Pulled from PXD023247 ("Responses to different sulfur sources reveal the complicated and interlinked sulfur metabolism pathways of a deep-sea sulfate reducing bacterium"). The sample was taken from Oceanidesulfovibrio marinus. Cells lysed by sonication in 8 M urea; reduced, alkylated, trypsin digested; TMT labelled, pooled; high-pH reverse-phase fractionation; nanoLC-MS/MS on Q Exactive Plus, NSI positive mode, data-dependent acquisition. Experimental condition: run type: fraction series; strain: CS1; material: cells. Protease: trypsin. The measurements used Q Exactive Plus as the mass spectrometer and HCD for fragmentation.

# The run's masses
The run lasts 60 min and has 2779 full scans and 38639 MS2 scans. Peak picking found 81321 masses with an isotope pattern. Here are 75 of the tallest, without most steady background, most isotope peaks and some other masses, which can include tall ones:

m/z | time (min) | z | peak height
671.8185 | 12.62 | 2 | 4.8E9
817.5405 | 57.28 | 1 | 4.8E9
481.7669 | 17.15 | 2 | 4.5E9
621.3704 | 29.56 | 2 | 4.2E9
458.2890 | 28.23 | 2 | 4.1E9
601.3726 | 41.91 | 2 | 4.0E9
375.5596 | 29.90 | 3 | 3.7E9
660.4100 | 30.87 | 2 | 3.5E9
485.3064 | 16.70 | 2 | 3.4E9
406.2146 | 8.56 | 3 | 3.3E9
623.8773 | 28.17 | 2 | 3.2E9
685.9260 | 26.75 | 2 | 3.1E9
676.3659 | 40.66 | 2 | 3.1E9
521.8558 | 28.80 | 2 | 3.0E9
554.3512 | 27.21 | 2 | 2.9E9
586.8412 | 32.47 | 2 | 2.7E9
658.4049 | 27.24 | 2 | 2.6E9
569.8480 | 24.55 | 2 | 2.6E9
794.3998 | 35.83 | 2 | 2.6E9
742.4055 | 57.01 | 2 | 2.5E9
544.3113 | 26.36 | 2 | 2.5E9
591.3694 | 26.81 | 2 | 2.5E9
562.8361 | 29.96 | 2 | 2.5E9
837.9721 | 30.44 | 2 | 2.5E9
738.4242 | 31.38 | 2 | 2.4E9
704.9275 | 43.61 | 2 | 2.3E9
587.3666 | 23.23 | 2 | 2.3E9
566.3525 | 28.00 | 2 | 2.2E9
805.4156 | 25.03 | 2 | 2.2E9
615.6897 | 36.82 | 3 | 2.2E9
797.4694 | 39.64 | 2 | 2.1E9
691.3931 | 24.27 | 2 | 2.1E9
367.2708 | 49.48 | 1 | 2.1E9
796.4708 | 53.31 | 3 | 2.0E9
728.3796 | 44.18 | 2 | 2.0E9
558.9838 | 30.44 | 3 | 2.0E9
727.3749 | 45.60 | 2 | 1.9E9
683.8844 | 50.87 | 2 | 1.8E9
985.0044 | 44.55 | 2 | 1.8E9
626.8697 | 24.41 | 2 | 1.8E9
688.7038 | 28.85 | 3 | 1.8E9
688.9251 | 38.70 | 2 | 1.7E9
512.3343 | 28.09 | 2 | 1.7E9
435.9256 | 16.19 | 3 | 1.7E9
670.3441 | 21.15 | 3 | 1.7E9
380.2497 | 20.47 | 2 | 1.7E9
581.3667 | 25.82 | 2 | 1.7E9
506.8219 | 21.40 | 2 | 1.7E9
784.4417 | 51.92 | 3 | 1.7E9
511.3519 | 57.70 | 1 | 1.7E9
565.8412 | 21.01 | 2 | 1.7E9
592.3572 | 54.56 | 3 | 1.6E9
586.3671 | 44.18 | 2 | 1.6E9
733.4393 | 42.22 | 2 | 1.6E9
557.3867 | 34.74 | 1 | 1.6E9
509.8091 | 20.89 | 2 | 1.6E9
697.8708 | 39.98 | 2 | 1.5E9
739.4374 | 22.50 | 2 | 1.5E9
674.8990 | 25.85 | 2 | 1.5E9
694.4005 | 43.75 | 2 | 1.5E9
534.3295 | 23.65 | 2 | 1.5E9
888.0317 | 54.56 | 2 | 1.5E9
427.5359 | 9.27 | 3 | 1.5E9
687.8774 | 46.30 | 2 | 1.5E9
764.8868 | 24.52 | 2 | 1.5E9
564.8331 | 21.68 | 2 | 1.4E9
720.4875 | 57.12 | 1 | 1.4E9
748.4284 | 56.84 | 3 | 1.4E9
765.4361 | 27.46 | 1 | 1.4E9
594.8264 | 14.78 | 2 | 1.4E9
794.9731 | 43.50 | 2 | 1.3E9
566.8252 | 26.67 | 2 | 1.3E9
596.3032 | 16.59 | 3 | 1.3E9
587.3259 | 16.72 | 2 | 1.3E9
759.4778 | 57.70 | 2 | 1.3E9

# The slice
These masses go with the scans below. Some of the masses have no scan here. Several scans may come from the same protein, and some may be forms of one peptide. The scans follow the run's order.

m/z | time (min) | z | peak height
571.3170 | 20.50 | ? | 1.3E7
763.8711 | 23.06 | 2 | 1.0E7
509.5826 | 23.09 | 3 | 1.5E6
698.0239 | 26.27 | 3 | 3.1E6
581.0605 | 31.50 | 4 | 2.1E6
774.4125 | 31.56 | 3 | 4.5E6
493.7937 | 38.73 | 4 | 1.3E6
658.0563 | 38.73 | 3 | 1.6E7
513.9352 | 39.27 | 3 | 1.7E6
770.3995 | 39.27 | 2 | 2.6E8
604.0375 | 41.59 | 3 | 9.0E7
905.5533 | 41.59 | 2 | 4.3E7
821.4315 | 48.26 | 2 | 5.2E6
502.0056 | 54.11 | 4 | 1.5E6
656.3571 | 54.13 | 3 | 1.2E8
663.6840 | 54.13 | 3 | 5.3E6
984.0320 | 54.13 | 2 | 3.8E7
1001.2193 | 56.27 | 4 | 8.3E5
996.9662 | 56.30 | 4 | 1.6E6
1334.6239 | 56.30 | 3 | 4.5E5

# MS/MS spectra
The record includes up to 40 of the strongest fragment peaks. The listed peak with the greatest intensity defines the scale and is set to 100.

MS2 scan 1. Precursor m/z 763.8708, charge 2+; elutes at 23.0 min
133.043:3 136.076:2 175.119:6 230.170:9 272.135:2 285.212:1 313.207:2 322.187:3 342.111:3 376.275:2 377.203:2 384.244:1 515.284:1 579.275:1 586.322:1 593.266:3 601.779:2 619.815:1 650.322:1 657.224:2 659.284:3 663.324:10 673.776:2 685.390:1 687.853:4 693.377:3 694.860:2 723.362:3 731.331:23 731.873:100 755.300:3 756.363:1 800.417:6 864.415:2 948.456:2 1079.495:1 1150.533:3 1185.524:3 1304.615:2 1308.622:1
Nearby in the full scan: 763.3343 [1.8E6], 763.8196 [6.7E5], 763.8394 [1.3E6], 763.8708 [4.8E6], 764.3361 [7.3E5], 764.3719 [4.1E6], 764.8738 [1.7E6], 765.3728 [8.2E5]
Interpreted peaks:
y1: 175.119
y5: 663.324
y8: 948.456
y9: 1079.495
y10: 1150.533
b1: 377.203
b4: 650.322
b6: 864.415
y2-NH3: 272.135
b2-CH4SO: 384.244
b3-CH4SO: 515.284
b4-CH4SO: 586.322
b5-CH4SO: 685.390
b6-CH4SO: 800.417
precursor-CH4SO^2: 731.873
imm C(cam): 133.043
whole tag: 230.170
Putative peptide: (tmt)-M(ox)AMAVDC(cam)TLNR (confidence 0.90)
Protein: Aspartyl/glutamyl-tRNA(Asn/Gln) amidotransferase subunit B (gatB, A0A6P1ZJX9)

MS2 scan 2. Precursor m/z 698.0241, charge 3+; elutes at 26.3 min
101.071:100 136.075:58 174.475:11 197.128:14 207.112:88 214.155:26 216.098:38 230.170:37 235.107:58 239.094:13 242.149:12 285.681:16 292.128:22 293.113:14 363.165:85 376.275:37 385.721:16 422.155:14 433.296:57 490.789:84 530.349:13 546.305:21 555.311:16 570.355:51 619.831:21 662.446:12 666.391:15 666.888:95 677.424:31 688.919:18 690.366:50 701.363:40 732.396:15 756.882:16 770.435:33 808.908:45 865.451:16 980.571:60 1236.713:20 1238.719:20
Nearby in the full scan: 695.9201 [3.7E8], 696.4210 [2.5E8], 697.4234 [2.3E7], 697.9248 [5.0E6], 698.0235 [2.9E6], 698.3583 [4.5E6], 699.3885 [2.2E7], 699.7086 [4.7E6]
Interpreted peaks:
y1: 376.275
y2: 433.296
y3: 570.355
y3^2: 285.681
y5: 770.435
y5^2: 385.721
y7: 980.571
y7^2: 490.789
y8^2: 555.311
y9^2: 619.831
y10^2: 701.363
y12^2: 808.908
y13^2: 865.451
b2: 235.107
b3: 363.165
y8-H2O^2: 546.305
y11-NH3^2: 756.882
a2: 207.112
int(QI-CO): 214.155
int(SQ): 216.098
int(QI): 242.149
int(YQ): 292.128
int(YE): 293.113
int(YEE): 422.155
imm Q: 101.071
imm Y: 136.075
whole tag: 230.170
Putative peptide: AYQISQYEEPIAEHGK(tmt) (confidence 0.99)
Protein: Aspartyl/glutamyl-tRNA(Asn/Gln) amidotransferase subunit B (gatB, A0A6P1ZJX9)

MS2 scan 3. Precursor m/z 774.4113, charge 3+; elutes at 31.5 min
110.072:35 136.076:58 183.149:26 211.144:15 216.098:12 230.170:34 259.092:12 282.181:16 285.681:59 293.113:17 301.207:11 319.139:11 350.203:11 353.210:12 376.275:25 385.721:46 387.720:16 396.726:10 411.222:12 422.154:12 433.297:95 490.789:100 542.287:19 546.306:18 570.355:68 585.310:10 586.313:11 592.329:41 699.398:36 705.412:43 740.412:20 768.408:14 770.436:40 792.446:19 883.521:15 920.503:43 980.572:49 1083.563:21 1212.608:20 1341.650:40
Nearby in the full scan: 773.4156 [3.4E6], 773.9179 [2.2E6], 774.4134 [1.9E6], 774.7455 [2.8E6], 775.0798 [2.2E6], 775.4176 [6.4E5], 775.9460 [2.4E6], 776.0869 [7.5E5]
Compared with scan 2, this peptide measures about 229.16 Da heavier. Recurring here: scan 2's y1, y2, y3, y3^2, y5, y5^2, y7 and y7^2. Moved by the same mass: scan 2's b3 to 592.329.
Interpreted peaks:
y1: 376.275
y2: 433.297
y3: 570.355
y3^2: 285.681
y4: 699.398
y4^2: 350.203
y5: 770.436
y5^2: 385.721
y6: 883.521
y7: 980.572
y7^2: 490.789
b1: 301.207
b3: 592.329
b4: 705.412
b5: 792.446
b6: 920.503
b7: 1083.563
b8: 1212.608
b9: 1341.650
y8-H2O^2: 546.306
precursor-H2O^3: 768.408
int(PI-CO): 183.149
int(PI): 211.144
int(SQ): 216.098
int(EE): 259.092
int(PIA): 282.181
int(YE): 293.113
int(EPIA): 411.222
int(YEE): 422.154
imm H: 110.072
imm Y: 136.076
whole tag: 230.170
Putative peptide: (tmt)-AYQISQYEEPIAEHGK(tmt) (confidence 0.99)
Protein: Aspartyl/glutamyl-tRNA(Asn/Gln) amidotransferase subunit B (gatB, A0A6P1ZJX9)

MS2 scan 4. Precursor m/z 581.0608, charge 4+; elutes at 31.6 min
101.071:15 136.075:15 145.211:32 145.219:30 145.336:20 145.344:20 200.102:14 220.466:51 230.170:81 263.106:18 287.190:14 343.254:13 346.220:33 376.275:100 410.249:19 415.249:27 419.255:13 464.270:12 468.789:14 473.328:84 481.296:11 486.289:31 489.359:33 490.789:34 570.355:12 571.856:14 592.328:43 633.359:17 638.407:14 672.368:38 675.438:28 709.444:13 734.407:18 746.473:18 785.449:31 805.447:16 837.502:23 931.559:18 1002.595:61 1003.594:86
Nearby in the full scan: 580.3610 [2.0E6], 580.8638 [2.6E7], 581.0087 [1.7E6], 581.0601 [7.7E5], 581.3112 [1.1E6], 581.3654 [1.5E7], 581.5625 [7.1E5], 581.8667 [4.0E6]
The same neutral mass as scan 3, in a different charge state and at about the same time. The peaks in common include that scan's b3, y1, y3 and y7^2.
Interpreted peaks:
y1: 376.275
y3: 570.355
y7^2: 490.789
b2: 464.270
b3: 592.328
imm Q: 101.071
imm Y: 136.075
whole tag: 230.170
Putative peptide: (tmt)-AYQISQYEEPIAEHGK(tmt) (confidence 0.90)
Protein: Aspartyl/glutamyl-tRNA(Asn/Gln) amidotransferase subunit B (gatB, A0A6P1ZJX9)

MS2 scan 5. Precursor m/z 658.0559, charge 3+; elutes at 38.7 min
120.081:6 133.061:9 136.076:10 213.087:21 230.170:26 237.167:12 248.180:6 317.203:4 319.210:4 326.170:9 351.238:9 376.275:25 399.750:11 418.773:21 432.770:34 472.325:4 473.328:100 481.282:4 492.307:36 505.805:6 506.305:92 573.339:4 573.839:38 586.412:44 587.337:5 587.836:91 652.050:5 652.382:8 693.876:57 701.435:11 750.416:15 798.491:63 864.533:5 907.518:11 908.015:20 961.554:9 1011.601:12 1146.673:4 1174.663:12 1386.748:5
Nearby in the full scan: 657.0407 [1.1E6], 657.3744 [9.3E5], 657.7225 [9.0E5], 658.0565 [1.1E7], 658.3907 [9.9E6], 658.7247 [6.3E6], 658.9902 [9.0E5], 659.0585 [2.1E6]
Interpreted peaks:
y1: 376.275
y2: 473.328
y2^2: 237.167
y3: 586.412
y4: 701.435
y5: 798.491
y5^2: 399.750
y6: 961.554
y6^2: 481.282
b2^2: 351.238
b3: 864.533
b3^2: 432.770
b4: 1011.601
b4^2: 506.305
b5: 1174.663
b5^2: 587.836
b7: 1386.748
b7^2: 693.876
b8^2: 750.416
a5: 1146.673
precursor-H2O^3: 652.050
precursor-NH3^3: 652.382
int(PD): 213.087
int(PDL): 326.170
imm F: 120.081
imm Y: 136.076
whole tag: 230.170
Putative peptide: (tmt)-K(tmt)NYFYPDLPK(tmt) (confidence 0.99)
Protein: Aspartyl/glutamyl-tRNA(Asn/Gln) amidotransferase subunit B (gatB, A0A6P1ZJX9)

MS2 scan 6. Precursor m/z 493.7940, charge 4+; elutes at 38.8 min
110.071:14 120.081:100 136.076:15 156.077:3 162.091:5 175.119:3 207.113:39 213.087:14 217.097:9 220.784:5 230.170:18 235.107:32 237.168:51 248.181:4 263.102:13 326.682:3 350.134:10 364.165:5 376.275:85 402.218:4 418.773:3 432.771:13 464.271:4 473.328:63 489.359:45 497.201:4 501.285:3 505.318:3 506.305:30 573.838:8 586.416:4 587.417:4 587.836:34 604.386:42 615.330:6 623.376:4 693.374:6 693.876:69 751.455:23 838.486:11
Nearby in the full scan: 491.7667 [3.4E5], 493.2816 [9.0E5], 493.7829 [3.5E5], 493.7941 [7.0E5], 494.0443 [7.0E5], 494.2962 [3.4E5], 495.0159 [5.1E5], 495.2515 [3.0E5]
The same neutral mass as scan 5, in a different charge state and at about the same time. Recurring here: that scan's b3^2, b4^2, b5^2, b7^2, y1, y2, y2^2 and y3.
Interpreted peaks:
y1: 376.275
y2: 473.328
y2^2: 237.168
y3: 586.416
y9^2: 693.374
b3^2: 432.771
b4^2: 506.305
b5^2: 587.836
b7^2: 693.876
int(PD): 213.087
imm F: 120.081
imm Y: 136.076
whole tag: 230.170
Putative peptide: (tmt)-K(tmt)NYFYPDLPK(tmt) (confidence 0.99)
Protein: Aspartyl/glutamyl-tRNA(Asn/Gln) amidotransferase subunit B (gatB, A0A6P1ZJX9)

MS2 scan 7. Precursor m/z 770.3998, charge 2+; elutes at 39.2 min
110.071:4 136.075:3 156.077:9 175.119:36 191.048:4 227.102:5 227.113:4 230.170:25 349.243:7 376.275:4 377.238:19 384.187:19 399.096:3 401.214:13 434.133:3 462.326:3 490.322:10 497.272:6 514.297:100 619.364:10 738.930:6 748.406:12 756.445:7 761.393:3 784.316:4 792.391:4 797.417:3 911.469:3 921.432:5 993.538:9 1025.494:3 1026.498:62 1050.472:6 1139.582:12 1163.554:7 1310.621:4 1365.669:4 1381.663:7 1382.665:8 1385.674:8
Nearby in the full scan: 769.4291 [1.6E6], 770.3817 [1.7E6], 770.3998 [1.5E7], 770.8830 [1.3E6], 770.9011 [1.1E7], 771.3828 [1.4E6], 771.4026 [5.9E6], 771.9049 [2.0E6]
Interpreted peaks:
y1: 175.119
y3: 401.214
y4: 514.297
y6: 792.391
y7: 921.432
y8: 1050.472
y9: 1163.554
b1: 377.238
b2: 490.322
b3: 619.364
b4: 748.406
b5: 911.469
b6: 1026.498
b7: 1139.582
b9: 1365.669
y3-NH3: 384.187
y4-NH3: 497.272
a1: 349.243
a2: 462.326
precursor-H2O^2: 761.393
int(PE): 227.102
imm Y: 136.075
whole tag: 230.170
Putative peptide: (tmt)-FIEEYDLPER (confidence 0.99)
Protein: Aspartyl/glutamyl-tRNA(Asn/Gln) amidotransferase subunit B (gatB, A0A6P1ZJX9)

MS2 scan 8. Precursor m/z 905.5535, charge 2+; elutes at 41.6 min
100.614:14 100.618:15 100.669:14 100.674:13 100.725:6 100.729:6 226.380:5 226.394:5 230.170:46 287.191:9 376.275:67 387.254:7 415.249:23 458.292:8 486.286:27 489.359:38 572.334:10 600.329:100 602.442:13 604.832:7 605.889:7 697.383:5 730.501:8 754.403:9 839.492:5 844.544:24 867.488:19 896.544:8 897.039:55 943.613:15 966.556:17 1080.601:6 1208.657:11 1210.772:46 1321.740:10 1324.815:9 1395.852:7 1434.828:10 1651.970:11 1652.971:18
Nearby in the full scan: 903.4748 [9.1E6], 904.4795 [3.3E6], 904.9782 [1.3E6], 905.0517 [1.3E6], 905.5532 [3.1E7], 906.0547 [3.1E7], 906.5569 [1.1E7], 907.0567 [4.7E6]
Interpreted peaks:
y1: 376.275
y2: 489.359
y3: 602.442
y4: 730.501
y5: 844.544
y6: 943.613
y9: 1210.772
y9^2: 605.889
y10: 1324.815
y11: 1395.852
b1: 287.191
b2: 415.249
b3: 486.286
b4: 600.329
b5: 697.383
b6: 754.403
b7: 867.488
b8: 966.556
b9: 1080.601
b10: 1208.657
b11: 1321.740
b12: 1434.828
a2: 387.254
a3: 458.292
a4: 572.334
a7: 839.492
precursor-H2O^2: 896.544
precursor-NH3^2: 897.039
whole tag: 230.170
Putative peptide: (tmt)-GQANPGLVNQILK(tmt) (confidence 0.99)
Protein: Aspartyl/glutamyl-tRNA(Asn/Gln) amidotransferase subunit B (gatB, A0A6P1ZJX9)

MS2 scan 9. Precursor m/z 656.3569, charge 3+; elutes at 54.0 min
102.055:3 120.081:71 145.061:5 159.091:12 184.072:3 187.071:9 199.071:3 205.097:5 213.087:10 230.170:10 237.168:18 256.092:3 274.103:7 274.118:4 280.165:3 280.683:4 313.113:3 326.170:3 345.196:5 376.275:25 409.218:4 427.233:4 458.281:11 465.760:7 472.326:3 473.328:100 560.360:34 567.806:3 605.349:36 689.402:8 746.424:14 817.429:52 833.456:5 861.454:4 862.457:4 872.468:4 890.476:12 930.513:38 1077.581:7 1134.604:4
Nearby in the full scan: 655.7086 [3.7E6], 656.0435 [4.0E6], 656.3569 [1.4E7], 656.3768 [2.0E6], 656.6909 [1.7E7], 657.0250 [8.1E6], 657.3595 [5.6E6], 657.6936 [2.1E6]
Interpreted peaks:
y1: 376.275
y2: 473.328
y2^2: 237.168
y3: 560.360
y3^2: 280.683
y4: 689.402
y5: 746.424
y6: 833.456
y7: 890.476
b1: 345.196
b2: 458.281
b3: 605.349
b5: 817.429
b6: 930.513
b7: 1077.581
b8: 1134.604
y7-H2O: 872.468
int(GS): 145.061
int(GE): 187.071
int(FG): 205.097
int(PD): 213.087
int(SGE-H2O): 256.092
int(SGE): 274.103
int(PDL): 326.170
imm E: 102.055
imm F: 120.081
whole tag: 230.170
Putative peptide: (tmt)-DIFPDLFGSGESPK(tmt) (confidence 0.99)
Protein: Aspartyl/glutamyl-tRNA(Asn/Gln) amidotransferase subunit B (gatB, A0A6P1ZJX9)

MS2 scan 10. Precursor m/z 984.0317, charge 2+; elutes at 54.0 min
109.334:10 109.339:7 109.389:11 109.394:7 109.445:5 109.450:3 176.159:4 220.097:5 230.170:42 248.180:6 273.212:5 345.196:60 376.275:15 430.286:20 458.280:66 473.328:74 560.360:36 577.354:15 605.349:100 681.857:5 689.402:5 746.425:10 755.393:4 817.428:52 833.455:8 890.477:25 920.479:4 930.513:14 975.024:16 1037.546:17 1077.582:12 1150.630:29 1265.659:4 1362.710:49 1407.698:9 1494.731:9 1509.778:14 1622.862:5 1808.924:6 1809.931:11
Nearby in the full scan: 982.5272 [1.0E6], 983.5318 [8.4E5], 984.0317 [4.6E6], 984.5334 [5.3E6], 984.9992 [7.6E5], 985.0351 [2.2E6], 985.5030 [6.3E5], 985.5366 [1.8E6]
The same neutral mass as scan 9, at another charge and at about the same time. Recurring here: scan 9's b7, y1, y2, y3, y4, y5, y6 and y7.
Interpreted peaks:
y1: 376.275
y2: 473.328
y3: 560.360
y4: 689.402
y5: 746.425
y6: 833.455
y7: 890.477
y8: 1037.546
y9: 1150.630
y10: 1265.659
y11: 1362.710
y11^2: 681.857
y12: 1509.778
y12^2: 755.393
y13: 1622.862
b1: 345.196
b2: 458.280
b3: 605.349
b5: 817.428
b6: 930.513
b7: 1077.582
b11: 1407.698
b12: 1494.731
a2: 430.286
a3: 577.354
precursor-H2O^2: 975.024
whole tag: 230.170
Putative peptide: (tmt)-DIFPDLFGSGESPK(tmt) (confidence 0.99)
Protein: Aspartyl/glutamyl-tRNA(Asn/Gln) amidotransferase subunit B (gatB, A0A6P1ZJX9)

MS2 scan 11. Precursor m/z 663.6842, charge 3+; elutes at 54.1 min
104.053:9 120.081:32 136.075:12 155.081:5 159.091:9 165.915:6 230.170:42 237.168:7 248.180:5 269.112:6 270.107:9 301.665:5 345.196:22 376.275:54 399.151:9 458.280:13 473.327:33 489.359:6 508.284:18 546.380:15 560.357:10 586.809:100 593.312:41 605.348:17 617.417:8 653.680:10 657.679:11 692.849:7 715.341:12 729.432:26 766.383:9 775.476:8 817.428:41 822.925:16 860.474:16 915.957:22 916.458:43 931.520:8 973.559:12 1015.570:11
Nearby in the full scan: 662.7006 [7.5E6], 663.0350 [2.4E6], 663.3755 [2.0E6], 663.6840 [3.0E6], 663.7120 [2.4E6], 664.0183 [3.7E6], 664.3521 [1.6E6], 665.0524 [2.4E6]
Against scan 9, this peptide measures about 21.98 Da heavier. Recurring here: that scan's b1, b2, b3, b5, y1, y2, y2^2 and y3.
Interpreted peaks:
y1: 376.275
y2: 473.327
y2^2: 237.168
y3: 560.357
y9^2: 586.809
y11^2: 692.849
y12^2: 766.383
y13^2: 822.925
b1: 345.196
b2: 458.280
b3: 605.348
b5: 817.428
precursor-H2O^3: 657.679
imm F: 120.081
whole tag: 230.170
Putative peptide: (tmt)-DIFPDLFGSGESPK(tmt) and a sodium ion in place of a proton (+21.982 Da), position not fixed by the fragments (confidence 0.90)
Protein: Aspartyl/glutamyl-tRNA(Asn/Gln) amidotransferase subunit B (gatB, A0A6P1ZJX9)

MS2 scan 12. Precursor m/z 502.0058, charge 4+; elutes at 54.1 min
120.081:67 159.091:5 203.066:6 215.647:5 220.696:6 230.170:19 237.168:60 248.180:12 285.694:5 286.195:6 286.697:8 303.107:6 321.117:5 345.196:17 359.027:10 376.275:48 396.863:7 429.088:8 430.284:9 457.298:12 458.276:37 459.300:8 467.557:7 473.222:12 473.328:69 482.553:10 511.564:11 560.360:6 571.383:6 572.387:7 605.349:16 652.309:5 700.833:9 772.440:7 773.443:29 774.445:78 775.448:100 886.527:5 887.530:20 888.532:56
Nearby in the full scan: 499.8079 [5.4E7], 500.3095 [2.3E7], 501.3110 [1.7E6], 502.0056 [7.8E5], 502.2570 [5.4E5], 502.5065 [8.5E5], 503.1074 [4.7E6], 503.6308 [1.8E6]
Compared with scan 9, this peptide measures about 37.95 Da heavier. Shared peaks include that scan's b1, b2, b3, y1, y2, y2^2 and y3.
Interpreted peaks:
y1: 376.275
y2: 473.328
y2^2: 237.168
y3: 560.360
y10^2: 652.309
y11^2: 700.833
b1: 345.196
b2: 458.276
b3: 605.349
a2: 430.284
imm F: 120.081
whole tag: 230.170
Putative peptide: (tmt)-DIFPDLFGSGESPK(tmt) with a calcium ion in place of two protons (+37.947 Da); the site is not settled (confidence 0.90)
Protein: Aspartyl/glutamyl-tRNA(Asn/Gln) amidotransferase subunit B (gatB, A0A6P1ZJX9)

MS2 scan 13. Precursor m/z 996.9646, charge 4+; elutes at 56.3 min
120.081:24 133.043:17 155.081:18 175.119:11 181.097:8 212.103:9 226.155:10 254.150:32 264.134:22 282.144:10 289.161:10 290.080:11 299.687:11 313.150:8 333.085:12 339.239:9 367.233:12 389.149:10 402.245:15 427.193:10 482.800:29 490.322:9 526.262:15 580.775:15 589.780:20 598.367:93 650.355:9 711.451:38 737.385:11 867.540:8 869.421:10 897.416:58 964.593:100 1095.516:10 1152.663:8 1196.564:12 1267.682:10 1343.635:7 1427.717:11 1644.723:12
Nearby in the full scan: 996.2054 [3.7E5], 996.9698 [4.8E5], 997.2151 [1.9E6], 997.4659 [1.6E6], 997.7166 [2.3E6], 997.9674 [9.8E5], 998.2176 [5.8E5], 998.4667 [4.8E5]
Interpreted peaks:
y1: 175.119
y2: 289.161
y3: 402.245
y5: 598.367
y5^2: 299.687
y6: 711.451
y8: 867.540
y9: 964.593
y9^2: 482.800
y11: 1152.663
y12: 1267.682
y13: 1427.717
b2: 490.322
b3: 650.355
b4: 737.385
b5: 897.416
b7: 1095.516
b8: 1196.564
b9: 1343.635
b12: 1644.723
a5: 869.421
int(PG): 155.081
int(PN): 212.103
int(PGV): 254.150
int(C(cam)E): 290.080
int(PNT): 313.150
int(C(cam)N(deam)G): 333.085
int(PGVL): 367.233
int(VC(cam)E): 389.149
int(PNTN): 427.193
int(PNTNV): 526.262
imm F: 120.081
imm C(cam): 133.043
Putative peptide: (tmt)-LFC(cam)SC(cam)PTTFGDEPNTNVC(cam)EVC(cam)N(deam)GMPGVLPVLNR (confidence 0.90)
Protein: Aspartyl/glutamyl-tRNA(Asn/Gln) amidotransferase subunit B (gatB, A0A6P1ZJX9)

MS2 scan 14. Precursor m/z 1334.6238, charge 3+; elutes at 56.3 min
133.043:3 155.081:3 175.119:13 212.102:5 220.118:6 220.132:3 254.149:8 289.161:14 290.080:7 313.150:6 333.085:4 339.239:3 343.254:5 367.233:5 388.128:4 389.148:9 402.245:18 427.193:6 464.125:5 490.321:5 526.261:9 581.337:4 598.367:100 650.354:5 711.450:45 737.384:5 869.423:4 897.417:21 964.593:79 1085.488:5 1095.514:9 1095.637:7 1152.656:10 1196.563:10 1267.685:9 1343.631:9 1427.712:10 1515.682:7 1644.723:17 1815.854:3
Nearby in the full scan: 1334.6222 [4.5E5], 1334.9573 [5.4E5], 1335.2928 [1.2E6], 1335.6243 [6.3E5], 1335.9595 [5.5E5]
Interpreted peaks:
y1: 175.119
y2: 289.161
y3: 402.245
y5: 598.367
y6: 711.450
y9: 964.593
b1: 343.254
b2: 490.321
b3: 650.354
b4: 737.384
b5: 897.417
b7: 1095.514
b8: 1196.563
b9: 1343.631
b11: 1515.682
b12: 1644.723
y5-NH3: 581.337
a5: 869.423
int(PG): 155.081
int(PN): 212.102
int(PGV): 254.149
int(C(cam)E): 290.080
int(PNT): 313.150
int(PGVL): 367.233
int(VC(cam)E): 389.148
int(PNTN): 427.193
int(PNTNV): 526.261
imm C(cam): 133.043
Putative peptide: (tmt)-LFC(cam)SC(cam)PTTFGDEPNTNVC(cam)EVC(cam)NGM(ox)PGVLPVLNR at M+2 (confidence 0.55); (tmt)-LFC(cam)SC(cam)PTTFGDEP(ox)NTNVC(cam)EVC(cam)NGMPGVLPVLNR at M+2 (confidence 0.40)
Positional isomers that this scan does not fully resolve.
Protein: Aspartyl/glutamyl-tRNA(Asn/Gln) amidotransferase subunit B (gatB, A0A6P1ZJX9)

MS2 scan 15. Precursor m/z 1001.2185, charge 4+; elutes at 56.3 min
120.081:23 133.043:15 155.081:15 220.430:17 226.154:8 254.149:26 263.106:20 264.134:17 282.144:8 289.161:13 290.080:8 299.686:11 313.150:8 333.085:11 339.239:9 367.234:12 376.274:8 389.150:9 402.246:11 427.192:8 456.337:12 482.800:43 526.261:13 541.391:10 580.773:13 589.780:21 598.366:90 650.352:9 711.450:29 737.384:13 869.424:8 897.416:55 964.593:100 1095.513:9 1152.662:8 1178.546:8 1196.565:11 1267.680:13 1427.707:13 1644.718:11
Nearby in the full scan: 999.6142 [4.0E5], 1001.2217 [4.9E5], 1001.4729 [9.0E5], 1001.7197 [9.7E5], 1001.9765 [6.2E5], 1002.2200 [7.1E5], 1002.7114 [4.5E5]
Interpreted peaks:
y2: 289.161
y3: 402.246
y5: 598.366
y5^2: 299.686
y6: 711.450
y9: 964.593
y9^2: 482.800
b3: 650.352
b4: 737.384
b5: 897.416
b7: 1095.513
b8: 1196.565
b12: 1644.718
a5: 869.424
int(PG): 155.081
int(PGV): 254.149
int(C(cam)E): 290.080
int(PNT): 313.150
int(PGVL): 367.234
int(VC(cam)E): 389.150
int(PNTN): 427.192
int(PNTNV): 526.261
imm F: 120.081
imm C(cam): 133.043
Putative peptide: (tmt)-LFC(cam)SC(cam)PTTFGDEPNTNVC(cam)EVC(cam)NGM(ox)PGVLPVLNR at M+2 (confidence 0.70); (tmt)-LFC(cam)SC(cam)PTTFGDEPNTNVC(cam)EVC(cam)N(deam)GM(ox)PGVLPVLNR at M+1 (confidence 0.10); (tmt)-LFC(cam)SC(cam)PTTFGDEP(ox)NTNVC(cam)EVC(cam)NGMPGVLPVLNR at M+2 (confidence 0.05)
Protein: Aspartyl/glutamyl-tRNA(Asn/Gln) amidotransferase subunit B (gatB, A0A6P1ZJX9)

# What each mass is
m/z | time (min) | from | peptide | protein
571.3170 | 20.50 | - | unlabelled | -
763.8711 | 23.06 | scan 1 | (tmt)-M(ox)AMAVDC(cam)TLNR | gatB
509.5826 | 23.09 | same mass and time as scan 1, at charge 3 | (tmt)-M(ox)AMAVDC(cam)TLNR | gatB
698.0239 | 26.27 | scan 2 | AYQISQYEEPIAEHGK(tmt) | gatB
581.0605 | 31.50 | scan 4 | (tmt)-AYQISQYEEPIAEHGK(tmt) | gatB
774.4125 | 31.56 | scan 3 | (tmt)-AYQISQYEEPIAEHGK(tmt) | gatB
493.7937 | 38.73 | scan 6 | (tmt)-K(tmt)NYFYPDLPK(tmt) | gatB
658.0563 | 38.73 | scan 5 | (tmt)-K(tmt)NYFYPDLPK(tmt) | gatB
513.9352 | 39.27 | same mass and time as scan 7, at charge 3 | (tmt)-FIEEYDLPER | gatB
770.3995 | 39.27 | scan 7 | (tmt)-FIEEYDLPER | gatB
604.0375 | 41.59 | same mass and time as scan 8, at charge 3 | (tmt)-GQANPGLVNQILK(tmt) | gatB
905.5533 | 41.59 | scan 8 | (tmt)-GQANPGLVNQILK(tmt) | gatB
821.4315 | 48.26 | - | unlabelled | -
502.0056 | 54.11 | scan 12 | (tmt)-DIFPDLFGSGESPK(tmt) with a calcium ion in place of two protons (+37.947 Da) (unlocalised) | gatB
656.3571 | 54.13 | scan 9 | (tmt)-DIFPDLFGSGESPK(tmt) | gatB
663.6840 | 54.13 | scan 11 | (tmt)-DIFPDLFGSGESPK(tmt) with a sodium ion in place of a proton (+21.982 Da); the site is not settled | gatB
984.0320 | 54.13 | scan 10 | (tmt)-DIFPDLFGSGESPK(tmt) | gatB
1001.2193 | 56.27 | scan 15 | (tmt)-LFC(cam)SC(cam)PTTFGDEPNTNVC(cam)EVC(cam)NGM(ox)PGVLPVLNR at M+2 (modification uncertain) | gatB
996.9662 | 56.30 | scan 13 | (tmt)-LFC(cam)SC(cam)PTTFGDEPNTNVC(cam)EVC(cam)N(deam)GMPGVLPVLNR | gatB
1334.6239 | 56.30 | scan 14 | (tmt)-LFC(cam)SC(cam)PTTFGDEPNTNVC(cam)EVC(cam)NGM(ox)PGVLPVLNR at M+2 (site uncertain) | gatB

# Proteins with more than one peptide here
- Scans 1, 2, 3, 4, 5, 6, 7, 8, 9, 10, 11, 12, 13, 14 and 15: 7 peptides of Aspartyl/glutamyl-tRNA(Asn/Gln) amidotransferase subunit B (gatB, A0A6P1ZJX9). These scans cover residues 22-54, 63-73, 80-105, 306-315, 391-404 and 460-472 of its 477 residues.